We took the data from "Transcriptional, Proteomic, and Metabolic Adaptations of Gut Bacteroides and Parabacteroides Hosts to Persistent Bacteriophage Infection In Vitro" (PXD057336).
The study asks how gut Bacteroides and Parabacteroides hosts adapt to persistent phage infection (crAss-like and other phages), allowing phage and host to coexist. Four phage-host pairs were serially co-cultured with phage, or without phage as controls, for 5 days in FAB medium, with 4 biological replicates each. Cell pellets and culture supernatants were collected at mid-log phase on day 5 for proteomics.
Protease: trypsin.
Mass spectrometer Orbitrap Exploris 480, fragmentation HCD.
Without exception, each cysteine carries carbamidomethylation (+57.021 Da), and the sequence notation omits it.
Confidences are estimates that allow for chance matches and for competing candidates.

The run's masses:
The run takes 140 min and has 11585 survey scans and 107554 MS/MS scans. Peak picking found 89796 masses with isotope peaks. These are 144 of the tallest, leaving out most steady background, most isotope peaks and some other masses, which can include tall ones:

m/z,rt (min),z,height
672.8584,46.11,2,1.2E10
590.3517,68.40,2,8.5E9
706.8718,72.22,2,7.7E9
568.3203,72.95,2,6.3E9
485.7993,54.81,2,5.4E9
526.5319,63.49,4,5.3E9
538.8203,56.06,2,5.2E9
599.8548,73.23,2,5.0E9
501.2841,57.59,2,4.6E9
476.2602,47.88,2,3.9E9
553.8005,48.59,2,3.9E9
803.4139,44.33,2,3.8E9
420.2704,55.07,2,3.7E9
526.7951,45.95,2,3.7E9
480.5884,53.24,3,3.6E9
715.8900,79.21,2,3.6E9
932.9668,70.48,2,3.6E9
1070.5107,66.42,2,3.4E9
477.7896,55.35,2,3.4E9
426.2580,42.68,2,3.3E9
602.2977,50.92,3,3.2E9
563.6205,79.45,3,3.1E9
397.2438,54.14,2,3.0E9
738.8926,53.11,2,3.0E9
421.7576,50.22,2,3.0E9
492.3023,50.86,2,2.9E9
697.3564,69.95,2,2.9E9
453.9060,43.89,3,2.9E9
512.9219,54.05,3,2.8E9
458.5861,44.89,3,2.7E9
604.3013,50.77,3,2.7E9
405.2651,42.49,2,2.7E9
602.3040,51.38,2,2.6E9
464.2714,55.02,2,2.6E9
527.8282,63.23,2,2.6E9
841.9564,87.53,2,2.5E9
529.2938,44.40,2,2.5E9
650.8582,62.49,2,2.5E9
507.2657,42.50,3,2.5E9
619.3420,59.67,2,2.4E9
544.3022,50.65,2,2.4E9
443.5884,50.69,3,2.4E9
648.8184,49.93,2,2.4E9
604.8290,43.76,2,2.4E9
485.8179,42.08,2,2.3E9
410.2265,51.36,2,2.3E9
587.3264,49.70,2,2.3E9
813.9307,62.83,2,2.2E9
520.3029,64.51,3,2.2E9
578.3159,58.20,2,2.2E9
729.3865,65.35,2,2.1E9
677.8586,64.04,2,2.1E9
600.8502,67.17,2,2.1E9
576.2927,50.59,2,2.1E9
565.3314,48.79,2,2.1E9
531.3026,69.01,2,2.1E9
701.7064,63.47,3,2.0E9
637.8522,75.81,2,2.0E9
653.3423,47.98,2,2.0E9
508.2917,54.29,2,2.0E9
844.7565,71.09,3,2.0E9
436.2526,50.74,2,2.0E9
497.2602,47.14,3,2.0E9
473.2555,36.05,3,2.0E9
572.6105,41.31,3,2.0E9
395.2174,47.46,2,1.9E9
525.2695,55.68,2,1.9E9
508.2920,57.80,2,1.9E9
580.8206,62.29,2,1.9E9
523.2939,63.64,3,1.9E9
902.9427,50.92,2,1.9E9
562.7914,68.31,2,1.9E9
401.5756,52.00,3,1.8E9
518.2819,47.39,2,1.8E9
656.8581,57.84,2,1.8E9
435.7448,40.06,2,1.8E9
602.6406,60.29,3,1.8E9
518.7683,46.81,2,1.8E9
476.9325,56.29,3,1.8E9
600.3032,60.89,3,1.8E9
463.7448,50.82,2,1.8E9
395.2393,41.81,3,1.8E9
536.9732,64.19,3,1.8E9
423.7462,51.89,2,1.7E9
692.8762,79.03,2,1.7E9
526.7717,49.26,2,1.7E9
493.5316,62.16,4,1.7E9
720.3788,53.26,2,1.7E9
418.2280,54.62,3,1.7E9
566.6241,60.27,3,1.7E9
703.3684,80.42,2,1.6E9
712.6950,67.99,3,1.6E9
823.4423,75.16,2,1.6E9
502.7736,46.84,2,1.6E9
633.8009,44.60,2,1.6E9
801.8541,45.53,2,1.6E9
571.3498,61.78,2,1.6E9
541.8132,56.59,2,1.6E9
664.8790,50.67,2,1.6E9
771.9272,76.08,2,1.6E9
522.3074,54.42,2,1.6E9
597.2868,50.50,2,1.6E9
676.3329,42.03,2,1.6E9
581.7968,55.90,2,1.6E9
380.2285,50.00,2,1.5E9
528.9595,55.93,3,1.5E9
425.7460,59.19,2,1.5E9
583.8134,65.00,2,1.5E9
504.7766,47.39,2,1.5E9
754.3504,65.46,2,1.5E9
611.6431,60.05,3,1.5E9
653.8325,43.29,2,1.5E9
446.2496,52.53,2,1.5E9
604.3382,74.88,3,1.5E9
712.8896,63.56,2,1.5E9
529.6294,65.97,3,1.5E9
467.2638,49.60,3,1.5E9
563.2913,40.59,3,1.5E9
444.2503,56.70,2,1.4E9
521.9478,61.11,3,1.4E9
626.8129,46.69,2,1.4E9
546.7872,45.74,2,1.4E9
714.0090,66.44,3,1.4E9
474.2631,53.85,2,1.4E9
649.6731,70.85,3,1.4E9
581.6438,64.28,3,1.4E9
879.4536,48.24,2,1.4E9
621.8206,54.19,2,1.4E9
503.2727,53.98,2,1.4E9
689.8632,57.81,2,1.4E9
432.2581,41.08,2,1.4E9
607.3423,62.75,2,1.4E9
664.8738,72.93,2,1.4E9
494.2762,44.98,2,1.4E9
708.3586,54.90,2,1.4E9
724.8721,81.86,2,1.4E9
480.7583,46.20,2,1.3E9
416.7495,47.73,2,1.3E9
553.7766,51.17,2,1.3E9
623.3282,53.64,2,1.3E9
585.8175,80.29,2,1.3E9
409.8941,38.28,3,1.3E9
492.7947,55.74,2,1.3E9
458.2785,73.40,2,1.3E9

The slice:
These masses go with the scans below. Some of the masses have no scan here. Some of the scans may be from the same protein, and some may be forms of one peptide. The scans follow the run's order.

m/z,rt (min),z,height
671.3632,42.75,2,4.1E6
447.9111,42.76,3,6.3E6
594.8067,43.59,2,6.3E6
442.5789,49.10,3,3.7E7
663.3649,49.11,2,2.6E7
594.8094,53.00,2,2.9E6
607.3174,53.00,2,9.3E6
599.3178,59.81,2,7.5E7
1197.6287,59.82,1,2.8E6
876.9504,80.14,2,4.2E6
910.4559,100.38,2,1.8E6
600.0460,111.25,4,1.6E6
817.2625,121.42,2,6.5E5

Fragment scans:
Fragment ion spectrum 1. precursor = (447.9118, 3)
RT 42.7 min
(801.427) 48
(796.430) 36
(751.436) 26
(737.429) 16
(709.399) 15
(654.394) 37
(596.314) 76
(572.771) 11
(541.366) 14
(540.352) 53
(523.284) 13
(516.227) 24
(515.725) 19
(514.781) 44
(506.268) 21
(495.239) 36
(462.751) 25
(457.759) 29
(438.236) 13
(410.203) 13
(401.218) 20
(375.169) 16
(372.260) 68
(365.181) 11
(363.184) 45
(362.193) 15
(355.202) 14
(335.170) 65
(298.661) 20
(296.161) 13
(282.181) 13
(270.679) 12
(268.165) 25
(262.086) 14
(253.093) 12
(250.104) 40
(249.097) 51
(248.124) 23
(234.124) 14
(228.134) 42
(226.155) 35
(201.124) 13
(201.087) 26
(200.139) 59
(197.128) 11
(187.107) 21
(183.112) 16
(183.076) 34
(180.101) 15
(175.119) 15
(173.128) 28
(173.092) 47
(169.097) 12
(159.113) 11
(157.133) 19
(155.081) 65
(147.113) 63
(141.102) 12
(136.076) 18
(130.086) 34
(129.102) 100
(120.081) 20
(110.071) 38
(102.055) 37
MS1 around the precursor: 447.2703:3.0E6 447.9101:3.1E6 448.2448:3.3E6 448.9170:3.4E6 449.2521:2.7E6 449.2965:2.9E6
Fragment annotation: a1+ 102.055, y1-H2O+ 129.102, y1-NH3+ 130.086, y1+ 147.113, a2+ 173.092, b2-H2O+ 183.076, b2+ 201.087, y5++ 270.679, b3-H2O+ 296.161, y3+ 372.260, int. NIM[+15.9949] 375.169, y7++ 401.218, b4-H2O+ 410.203, y8++ 457.759, y9-NH3++ 506.268, y9++ 514.781, b5-H2O+ 523.284, y5+ 540.352, y6+ 654.394, y7-CH4SO+ 737.429, y7+ 801.427
Assignment: EAINIM[+15.9949]NPAPKK, firm, 99%

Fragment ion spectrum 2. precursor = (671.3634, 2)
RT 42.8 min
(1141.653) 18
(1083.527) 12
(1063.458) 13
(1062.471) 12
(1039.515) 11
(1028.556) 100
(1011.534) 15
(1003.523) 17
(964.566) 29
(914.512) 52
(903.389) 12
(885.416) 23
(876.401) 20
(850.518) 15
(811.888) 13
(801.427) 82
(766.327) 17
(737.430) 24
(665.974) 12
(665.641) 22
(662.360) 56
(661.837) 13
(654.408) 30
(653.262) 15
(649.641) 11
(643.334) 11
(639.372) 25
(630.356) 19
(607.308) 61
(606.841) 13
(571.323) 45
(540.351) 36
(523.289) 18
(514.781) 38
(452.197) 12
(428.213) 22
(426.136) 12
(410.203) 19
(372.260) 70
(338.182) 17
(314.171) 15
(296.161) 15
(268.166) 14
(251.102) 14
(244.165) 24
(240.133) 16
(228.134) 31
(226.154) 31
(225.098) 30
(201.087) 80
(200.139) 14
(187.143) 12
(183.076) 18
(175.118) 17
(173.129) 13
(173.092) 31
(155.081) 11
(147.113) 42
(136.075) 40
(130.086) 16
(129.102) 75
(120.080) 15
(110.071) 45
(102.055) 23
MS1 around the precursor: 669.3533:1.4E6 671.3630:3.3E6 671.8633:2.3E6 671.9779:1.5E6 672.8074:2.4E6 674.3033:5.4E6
Same neutral mass as scan 1, at another charge and at about the same time. The peaks in common include scan 1's b2+, y1+, y3+, y5+, y7+ and y9++.
Fragment annotation: a1+ 102.055, y1-H2O+ 129.102, y1-NH3+ 130.086, y1+ 147.113, a2+ 173.092, b2-H2O+ 183.076, int. IN-CO 200.139, b2+ 201.087, int. PK 226.154, int. IN 228.134, b3-H2O+ 296.161, b3+ 314.171, y3+ 372.260, b4-H2O+ 410.203, b4+ 428.213, y9++ 514.781, b5-H2O+ 523.289, y5+ 540.351, y10++ 571.323, y11++ 606.841, prec-H2O++ 662.360, y7-CH4SO+ 737.430, y7+ 801.427, y8-CH4SO+ 850.518, y8+ 914.512, b10-CH4SO+ 1003.523, y9-NH3+ 1011.534, y9+ 1028.556
Assignment: EAINIM[+15.9949]NPAPKK, firm, 99%

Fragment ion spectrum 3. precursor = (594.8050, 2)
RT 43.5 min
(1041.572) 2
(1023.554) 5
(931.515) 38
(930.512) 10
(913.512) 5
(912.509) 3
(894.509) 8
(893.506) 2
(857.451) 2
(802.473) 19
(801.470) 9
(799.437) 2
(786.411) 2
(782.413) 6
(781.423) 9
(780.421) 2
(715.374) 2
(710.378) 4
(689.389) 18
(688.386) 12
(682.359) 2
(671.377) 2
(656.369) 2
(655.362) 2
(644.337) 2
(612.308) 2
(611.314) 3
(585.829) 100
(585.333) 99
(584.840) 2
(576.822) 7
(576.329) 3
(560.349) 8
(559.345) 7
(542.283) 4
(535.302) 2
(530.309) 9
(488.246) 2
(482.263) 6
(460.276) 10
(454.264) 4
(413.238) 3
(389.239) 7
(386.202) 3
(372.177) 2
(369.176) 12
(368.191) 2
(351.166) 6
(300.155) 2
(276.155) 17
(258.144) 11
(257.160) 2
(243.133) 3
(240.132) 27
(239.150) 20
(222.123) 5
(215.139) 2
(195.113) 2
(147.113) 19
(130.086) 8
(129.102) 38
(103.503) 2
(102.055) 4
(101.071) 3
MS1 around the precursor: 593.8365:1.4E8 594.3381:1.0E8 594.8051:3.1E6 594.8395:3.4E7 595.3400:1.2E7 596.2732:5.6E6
Fragment annotation: y4+ 488.246, y6+ 644.337, y7+ 715.374, y8+ 786.411, y9+ 857.451
Assignment: LAM[+15.9949]AAAGVPTDR, fair, 75%; else anything else, speculative, 25%
Probably co-isolated: QKEIEVAIEK (2+), giving y1+ 147.113, b2+ 257.160, y2+ 276.155, b3+ 386.202, y3+ 389.239, y4+ 460.276, y5+ 559.345, y6+ 688.386, y7+ 801.470, y8+ 930.512

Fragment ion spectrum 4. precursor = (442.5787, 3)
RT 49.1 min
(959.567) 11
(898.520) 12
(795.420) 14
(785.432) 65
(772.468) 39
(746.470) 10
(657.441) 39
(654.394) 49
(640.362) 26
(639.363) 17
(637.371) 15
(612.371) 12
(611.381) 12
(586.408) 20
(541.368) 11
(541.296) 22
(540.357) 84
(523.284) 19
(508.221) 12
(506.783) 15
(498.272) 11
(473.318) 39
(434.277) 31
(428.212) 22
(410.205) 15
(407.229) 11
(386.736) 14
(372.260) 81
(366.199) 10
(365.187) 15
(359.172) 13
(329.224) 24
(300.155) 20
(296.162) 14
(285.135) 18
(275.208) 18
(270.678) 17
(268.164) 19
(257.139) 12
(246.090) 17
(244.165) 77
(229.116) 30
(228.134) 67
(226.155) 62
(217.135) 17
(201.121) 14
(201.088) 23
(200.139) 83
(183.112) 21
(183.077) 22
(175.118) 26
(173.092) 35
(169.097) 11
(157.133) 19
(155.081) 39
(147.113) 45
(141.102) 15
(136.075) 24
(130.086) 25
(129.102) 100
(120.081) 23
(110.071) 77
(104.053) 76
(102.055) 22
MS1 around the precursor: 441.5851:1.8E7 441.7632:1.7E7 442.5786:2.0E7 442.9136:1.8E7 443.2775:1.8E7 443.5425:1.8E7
Compared with scan 2, this peptide measures about 16.00 Da lighter. Shared peaks include scan 2's b2+, b4+, y1+, y3+ and y5+. Shifted by that mass, divided by the ion's charge: that scan's y7+ to 785.432, y8+ to 898.520, y9++ to 506.783.
Fragment annotation: a1+ 102.055, imm M 104.053, y1-H2O+ 129.102, y1-NH3+ 130.086, y1+ 147.113, a2+ 173.092, b2-H2O+ 183.077, b2+ 201.088, y5++ 270.678, y2+ 275.208, b3-H2O+ 296.162, int. NIM 359.172, y3+ 372.260, b4-H2O+ 410.205, b4+ 428.212, y9-NH3++ 498.272, y9++ 506.783, b5-H2O+ 523.284, y5+ 540.357, b5+ 541.296, y6-NH3+ 637.371, y6+ 654.394, y7+ 785.432, y8+ 898.520
Assignment: EAINIMNPAPKK, firm, 99%

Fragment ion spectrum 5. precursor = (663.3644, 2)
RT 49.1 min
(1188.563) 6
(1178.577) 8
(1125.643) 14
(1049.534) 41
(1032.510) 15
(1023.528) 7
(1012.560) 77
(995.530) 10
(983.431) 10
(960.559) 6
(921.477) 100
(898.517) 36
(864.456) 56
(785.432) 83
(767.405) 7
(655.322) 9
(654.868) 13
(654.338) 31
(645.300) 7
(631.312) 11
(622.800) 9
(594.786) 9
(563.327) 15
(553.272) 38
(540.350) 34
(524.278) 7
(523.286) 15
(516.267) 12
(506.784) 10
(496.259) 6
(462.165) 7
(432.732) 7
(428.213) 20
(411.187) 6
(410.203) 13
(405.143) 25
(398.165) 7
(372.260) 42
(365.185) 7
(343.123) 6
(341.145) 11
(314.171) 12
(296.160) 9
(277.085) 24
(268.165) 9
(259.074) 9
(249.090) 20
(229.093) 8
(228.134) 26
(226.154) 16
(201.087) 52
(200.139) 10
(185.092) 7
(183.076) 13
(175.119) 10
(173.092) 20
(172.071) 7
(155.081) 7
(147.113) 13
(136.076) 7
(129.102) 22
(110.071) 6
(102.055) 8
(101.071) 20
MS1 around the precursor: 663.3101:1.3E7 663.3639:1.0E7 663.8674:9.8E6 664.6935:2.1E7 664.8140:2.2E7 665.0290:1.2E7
Same neutral mass as scan 4, at another charge and at about the same time. Recurring here: scan 4's b2+, b4+, y1+, y3+, y5+, y7+, y8+ and y9++.
Fragment annotation: a1+ 102.055, y1-H2O+ 129.102, y1+ 147.113, a2+ 173.092, b2-H2O+ 183.076, int. IN-CO 200.139, b2+ 201.087, int. PK 226.154, int. IN 228.134, b3-H2O+ 296.160, b3+ 314.171, y3+ 372.260, b4-H2O+ 410.203, b4-NH3+ 411.187, b4+ 428.213, y9++ 506.784, b5-H2O+ 523.286, y5+ 540.350, y10++ 563.327, y7+ 785.432, y8+ 898.517, y9-NH3+ 995.530, y9+ 1012.560, y10+ 1125.643
Assignment: EAINIMNPAPKK, firm, 99%
Probably co-isolated: M[+15.9949]EQGPLTGSYAR (2+), giving y1+ 175.119, b2+ 277.085, b3+ 405.143, b4+ 462.165, y5+ 553.272, y7+ 767.405, y8+ 864.456, y9+ 921.477, y10+ 1049.534, y11+ 1178.577

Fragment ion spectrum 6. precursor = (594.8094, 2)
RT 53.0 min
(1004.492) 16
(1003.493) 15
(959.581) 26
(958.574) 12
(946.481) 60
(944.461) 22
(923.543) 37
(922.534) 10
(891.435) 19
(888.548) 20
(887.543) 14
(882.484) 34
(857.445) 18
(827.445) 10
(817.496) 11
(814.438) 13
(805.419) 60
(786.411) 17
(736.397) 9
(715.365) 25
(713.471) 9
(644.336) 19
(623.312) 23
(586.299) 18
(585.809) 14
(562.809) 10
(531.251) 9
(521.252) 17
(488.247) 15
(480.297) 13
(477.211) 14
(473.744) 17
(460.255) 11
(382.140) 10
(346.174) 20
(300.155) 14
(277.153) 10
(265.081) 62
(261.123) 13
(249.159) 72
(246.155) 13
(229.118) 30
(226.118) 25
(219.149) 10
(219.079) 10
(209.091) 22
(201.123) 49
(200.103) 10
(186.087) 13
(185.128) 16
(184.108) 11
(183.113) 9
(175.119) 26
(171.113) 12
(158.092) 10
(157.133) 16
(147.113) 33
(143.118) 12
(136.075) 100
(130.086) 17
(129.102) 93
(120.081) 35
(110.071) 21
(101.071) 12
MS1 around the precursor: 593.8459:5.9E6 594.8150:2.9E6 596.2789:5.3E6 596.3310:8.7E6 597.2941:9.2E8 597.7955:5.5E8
Fragment annotation: a2+ 157.133, y1-NH3+ 158.092, y1+ 175.119, b2+ 185.128, y4+ 488.247, prec-CH4SO++ 562.809, y6+ 644.336, y8+ 786.411, y9+ 857.445, y10+ 1004.492
Assignment: LAM[+15.9949]AAAGVPTDR, good, 90%

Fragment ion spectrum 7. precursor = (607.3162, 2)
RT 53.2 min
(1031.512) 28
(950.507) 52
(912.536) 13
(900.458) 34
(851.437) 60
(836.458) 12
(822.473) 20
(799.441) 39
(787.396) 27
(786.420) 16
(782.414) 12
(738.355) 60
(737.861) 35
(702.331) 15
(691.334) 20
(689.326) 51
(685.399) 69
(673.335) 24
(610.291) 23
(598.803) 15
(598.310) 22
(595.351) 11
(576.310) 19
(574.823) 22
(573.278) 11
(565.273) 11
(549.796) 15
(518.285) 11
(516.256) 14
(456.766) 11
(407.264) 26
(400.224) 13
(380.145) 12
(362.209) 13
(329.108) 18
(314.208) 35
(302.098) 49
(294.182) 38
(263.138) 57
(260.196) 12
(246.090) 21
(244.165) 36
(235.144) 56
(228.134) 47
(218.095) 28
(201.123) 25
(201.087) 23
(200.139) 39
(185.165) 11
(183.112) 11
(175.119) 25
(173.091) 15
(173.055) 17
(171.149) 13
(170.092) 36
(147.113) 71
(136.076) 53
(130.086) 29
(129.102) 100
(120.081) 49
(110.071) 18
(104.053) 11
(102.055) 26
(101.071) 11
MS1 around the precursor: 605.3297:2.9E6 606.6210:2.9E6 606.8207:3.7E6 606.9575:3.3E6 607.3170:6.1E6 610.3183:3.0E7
Against scan 2, this peptide measures about 128.09 Da lighter. The peaks in common include scan 2's b2+ and y1+. Shifted by that mass: scan 2's y3+ to 244.165 (y2+ here), y7+ to 673.335 (y6+ here), y8+ to 786.420 (y7+ here), y9+ to 900.458 (y8+ here).
Fragment annotation: a1+ 102.055, imm M 104.053, y1-H2O+ 129.102, y1-NH3+ 130.086, y1+ 147.113, a2+ 173.091, b2+ 201.087, y2+ 244.165, prec-H2O++ 598.310, prec-NH3++ 598.803, y6+ 673.335, y7+ 786.420, y8-CH4SO+ 836.458, y8+ 900.458
Assignment: EAINIM[+15.9949]NPAPK, firm, 99%

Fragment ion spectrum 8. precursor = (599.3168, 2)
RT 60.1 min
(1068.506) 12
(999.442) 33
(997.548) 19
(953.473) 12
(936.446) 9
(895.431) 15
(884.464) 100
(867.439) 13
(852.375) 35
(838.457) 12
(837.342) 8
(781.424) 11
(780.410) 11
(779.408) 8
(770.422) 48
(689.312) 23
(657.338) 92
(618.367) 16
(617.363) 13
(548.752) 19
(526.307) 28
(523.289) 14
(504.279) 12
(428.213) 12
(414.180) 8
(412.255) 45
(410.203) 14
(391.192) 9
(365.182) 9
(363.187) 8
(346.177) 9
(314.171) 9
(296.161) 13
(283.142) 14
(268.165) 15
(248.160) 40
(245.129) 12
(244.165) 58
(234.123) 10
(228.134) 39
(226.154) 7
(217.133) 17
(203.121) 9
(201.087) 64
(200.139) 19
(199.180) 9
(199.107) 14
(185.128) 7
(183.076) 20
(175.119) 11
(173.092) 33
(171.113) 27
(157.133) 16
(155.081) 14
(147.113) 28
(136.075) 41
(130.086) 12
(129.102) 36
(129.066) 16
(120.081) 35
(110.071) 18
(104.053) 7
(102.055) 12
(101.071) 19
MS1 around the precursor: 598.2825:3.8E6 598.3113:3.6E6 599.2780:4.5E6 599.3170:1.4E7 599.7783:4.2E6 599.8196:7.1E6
Against scan 7, the neutral mass is about 16.00 Da lighter. Recurring here: scan 7's b2+, y1+ and y2+. Shifted by that mass: scan 7's y6+ to 657.338, y7+ to 770.422, y8+ to 884.464.
Fragment annotation: a1+ 102.055, imm M 104.053, y1-H2O+ 129.102, y1-NH3+ 130.086, y1+ 147.113, int. AI-CO 157.133, a2+ 173.092, b2-H2O+ 183.076, int. AI 185.128, int. IN-CO 200.139, b2+ 201.087, y2-H2O+ 226.154, int. IN 228.134, y2+ 244.165, int. IM 245.129, int. NPA 283.142, b3-H2O+ 296.161, b3+ 314.171, b4-H2O+ 410.203, y4+ 412.255, int. MNPA 414.180, b4+ 428.213, b5-H2O+ 523.289, y6+ 657.338, y7+ 770.422, y8-NH3+ 867.439, y8+ 884.464, y9+ 997.548
Assignment: EAINIMNPAPK, firm, 99%
Probably co-isolated: TPFYYYDTK (2+), giving b2+ 199.107, y2+ 248.160, b3+ 346.177, y3+ 363.187, y5+ 689.312, y6+ 852.375, y7+ 999.442

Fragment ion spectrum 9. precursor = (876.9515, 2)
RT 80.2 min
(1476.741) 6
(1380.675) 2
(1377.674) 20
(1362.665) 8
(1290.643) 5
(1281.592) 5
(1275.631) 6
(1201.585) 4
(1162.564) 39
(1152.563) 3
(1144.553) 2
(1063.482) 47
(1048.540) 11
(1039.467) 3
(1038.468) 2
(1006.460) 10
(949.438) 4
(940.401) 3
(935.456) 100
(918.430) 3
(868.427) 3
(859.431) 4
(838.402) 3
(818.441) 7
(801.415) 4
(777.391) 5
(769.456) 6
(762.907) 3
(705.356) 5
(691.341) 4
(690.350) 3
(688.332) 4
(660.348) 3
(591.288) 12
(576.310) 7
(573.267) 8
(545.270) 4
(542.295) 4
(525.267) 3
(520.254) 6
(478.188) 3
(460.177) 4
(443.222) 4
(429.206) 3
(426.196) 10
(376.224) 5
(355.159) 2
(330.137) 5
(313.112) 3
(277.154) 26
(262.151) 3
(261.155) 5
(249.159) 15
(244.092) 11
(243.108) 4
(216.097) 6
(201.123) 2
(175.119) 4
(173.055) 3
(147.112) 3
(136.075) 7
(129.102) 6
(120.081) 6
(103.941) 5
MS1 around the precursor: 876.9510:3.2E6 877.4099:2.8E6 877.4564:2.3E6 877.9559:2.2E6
Fragment annotation: imm F 120.081, imm Y 136.075, y1+ 175.119, int. SI 201.123, int. SQ 216.097, int. QN 243.108, a2+ 249.159, y2+ 262.151, b2+ 277.154, b3+ 376.224, int. VSQN 429.206, int. SQNI 443.222, y5+ 576.310, b6-NH3+ 688.332, y6+ 691.341, b6+ 705.356, b7-NH3+ 801.415, b7+ 818.441, y7+ 838.402, prec-NH3++ 868.427, y8-NH3+ 918.430, y8+ 935.456, y9+ 1048.540, y11+ 1290.643, y12+ 1377.674, y13+ 1476.741
Assignment: YLVSQNIPFDNSISR, firm, 99%

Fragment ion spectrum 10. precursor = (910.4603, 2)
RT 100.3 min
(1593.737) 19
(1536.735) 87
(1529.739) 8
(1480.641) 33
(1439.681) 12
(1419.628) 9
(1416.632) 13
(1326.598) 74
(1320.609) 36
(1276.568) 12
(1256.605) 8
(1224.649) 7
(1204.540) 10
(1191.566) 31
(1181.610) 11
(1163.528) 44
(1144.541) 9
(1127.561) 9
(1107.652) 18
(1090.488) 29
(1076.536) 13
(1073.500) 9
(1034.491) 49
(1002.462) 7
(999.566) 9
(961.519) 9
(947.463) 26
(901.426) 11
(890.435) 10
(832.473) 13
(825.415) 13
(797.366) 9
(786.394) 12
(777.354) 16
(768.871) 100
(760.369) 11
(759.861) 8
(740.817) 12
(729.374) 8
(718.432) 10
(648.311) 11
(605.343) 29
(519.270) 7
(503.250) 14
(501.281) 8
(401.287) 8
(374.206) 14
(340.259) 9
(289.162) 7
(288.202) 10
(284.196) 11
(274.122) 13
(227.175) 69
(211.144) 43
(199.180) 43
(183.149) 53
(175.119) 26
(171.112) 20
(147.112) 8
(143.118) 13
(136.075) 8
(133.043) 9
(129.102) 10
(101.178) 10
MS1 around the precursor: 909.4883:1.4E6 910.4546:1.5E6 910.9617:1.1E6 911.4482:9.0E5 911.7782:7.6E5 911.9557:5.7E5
Fragment annotation: no assignments
Assignment: unidentified
A peptide near this m/z would explain some peaks: ILLCEDDENLGM[+15.9949]LLR (2+), giving y1+ 175.119, b2+ 227.175, y2+ 288.202, b3+ 340.259, y3+ 401.287, y5+ 605.343, y6+ 718.432, y7+ 832.473, y8+ 961.519, y9+ 1076.536, y10+ 1191.566, y11+ 1320.609, y12+ 1480.641

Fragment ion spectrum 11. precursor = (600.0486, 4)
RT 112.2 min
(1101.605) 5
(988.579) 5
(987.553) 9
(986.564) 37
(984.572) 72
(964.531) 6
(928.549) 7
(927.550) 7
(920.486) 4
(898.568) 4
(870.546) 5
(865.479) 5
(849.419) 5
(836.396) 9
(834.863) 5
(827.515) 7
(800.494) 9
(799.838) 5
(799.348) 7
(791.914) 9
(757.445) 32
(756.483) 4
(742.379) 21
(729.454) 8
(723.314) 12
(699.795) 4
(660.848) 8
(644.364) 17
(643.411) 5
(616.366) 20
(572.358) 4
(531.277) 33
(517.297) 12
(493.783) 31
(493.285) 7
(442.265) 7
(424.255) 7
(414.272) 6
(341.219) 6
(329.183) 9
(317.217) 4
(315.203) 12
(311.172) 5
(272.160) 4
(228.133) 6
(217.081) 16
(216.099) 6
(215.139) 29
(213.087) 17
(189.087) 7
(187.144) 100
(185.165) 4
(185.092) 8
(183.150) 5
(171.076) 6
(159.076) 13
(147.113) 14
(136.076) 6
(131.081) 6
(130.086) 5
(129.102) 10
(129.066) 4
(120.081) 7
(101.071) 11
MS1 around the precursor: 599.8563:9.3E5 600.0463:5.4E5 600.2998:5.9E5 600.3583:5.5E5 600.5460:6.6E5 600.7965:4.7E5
Fragment annotation: no assignments
Assignment: unassigned
A peptide near this m/z would explain some peaks: TIGGIIIPDTAK (2+), giving y1+ 147.113, b2+ 215.139, b3+ 272.160, b4+ 329.183, b5+ 442.265, y5+ 531.277, y6+ 644.364, y7+ 757.445, y9+ 927.550, y10+ 984.572

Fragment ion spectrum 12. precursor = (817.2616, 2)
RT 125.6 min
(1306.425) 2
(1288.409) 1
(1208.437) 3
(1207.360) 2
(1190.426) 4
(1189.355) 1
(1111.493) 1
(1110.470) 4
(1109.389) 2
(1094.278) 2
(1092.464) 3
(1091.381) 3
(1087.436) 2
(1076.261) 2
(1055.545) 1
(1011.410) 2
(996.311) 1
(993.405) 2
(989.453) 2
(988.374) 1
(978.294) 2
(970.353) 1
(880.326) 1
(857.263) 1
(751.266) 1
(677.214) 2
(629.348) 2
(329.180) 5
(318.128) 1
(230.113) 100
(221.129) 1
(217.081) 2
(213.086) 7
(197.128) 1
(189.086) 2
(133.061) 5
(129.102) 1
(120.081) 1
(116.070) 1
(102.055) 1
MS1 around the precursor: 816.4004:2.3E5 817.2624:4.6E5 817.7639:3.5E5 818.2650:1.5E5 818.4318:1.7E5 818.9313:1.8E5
Fragment annotation: no assignments
Assignment: unidentified

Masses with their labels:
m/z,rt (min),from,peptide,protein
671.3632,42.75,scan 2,EAINIM[+15.9949]NPAPKK,"Glycoside hydrolase Family 18, chitinase_18 (A0AAQ0RRZ9)"
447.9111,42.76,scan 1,EAINIM[+15.9949]NPAPKK,"Glycoside hydrolase Family 18, chitinase_18 (A0AAQ0RRZ9)"
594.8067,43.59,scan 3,LAM[+15.9949]AAAGVPTDR (uncertain),"Glycoside hydrolase Family 18, chitinase_18 (A0AAQ0RRZ9), if the peptide is right"
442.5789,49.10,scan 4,EAINIMNPAPKK,"Glycoside hydrolase Family 18, chitinase_18 (A0AAQ0RRZ9)"
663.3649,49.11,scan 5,EAINIMNPAPKK,"Glycoside hydrolase Family 18, chitinase_18 (A0AAQ0RRZ9)"
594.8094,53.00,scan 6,LAM[+15.9949]AAAGVPTDR,"Glycoside hydrolase Family 18, chitinase_18 (A0AAQ0RRZ9)"
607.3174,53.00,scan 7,EAINIM[+15.9949]NPAPK,"Glycoside hydrolase Family 18, chitinase_18 (A0AAQ0RRZ9)"
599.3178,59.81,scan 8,EAINIMNPAPK,"Glycoside hydrolase Family 18, chitinase_18 (A0AAQ0RRZ9)"
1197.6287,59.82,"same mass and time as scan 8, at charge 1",EAINIMNPAPK,"Glycoside hydrolase Family 18, chitinase_18 (A0AAQ0RRZ9)"
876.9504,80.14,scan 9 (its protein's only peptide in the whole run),YLVSQNIPFDNSISR,SoxR reducing system RseC family protein (A0A6N2REQ8) (rests on one peptide)
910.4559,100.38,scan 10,not assigned,-
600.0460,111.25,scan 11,not assigned,-
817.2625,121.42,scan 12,not assigned,-

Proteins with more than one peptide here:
- Scans 1, 2, 4, 5, 6, 7 and 8: 3 peptides of Glycoside hydrolase Family 18, chitinase_18 (DWX27_15175, A0AAQ0RRZ9, Bacteroides intestinalis). These scans cover residues 250-261 and 327-338 of its 338 residues. Scan 3 may belong here too.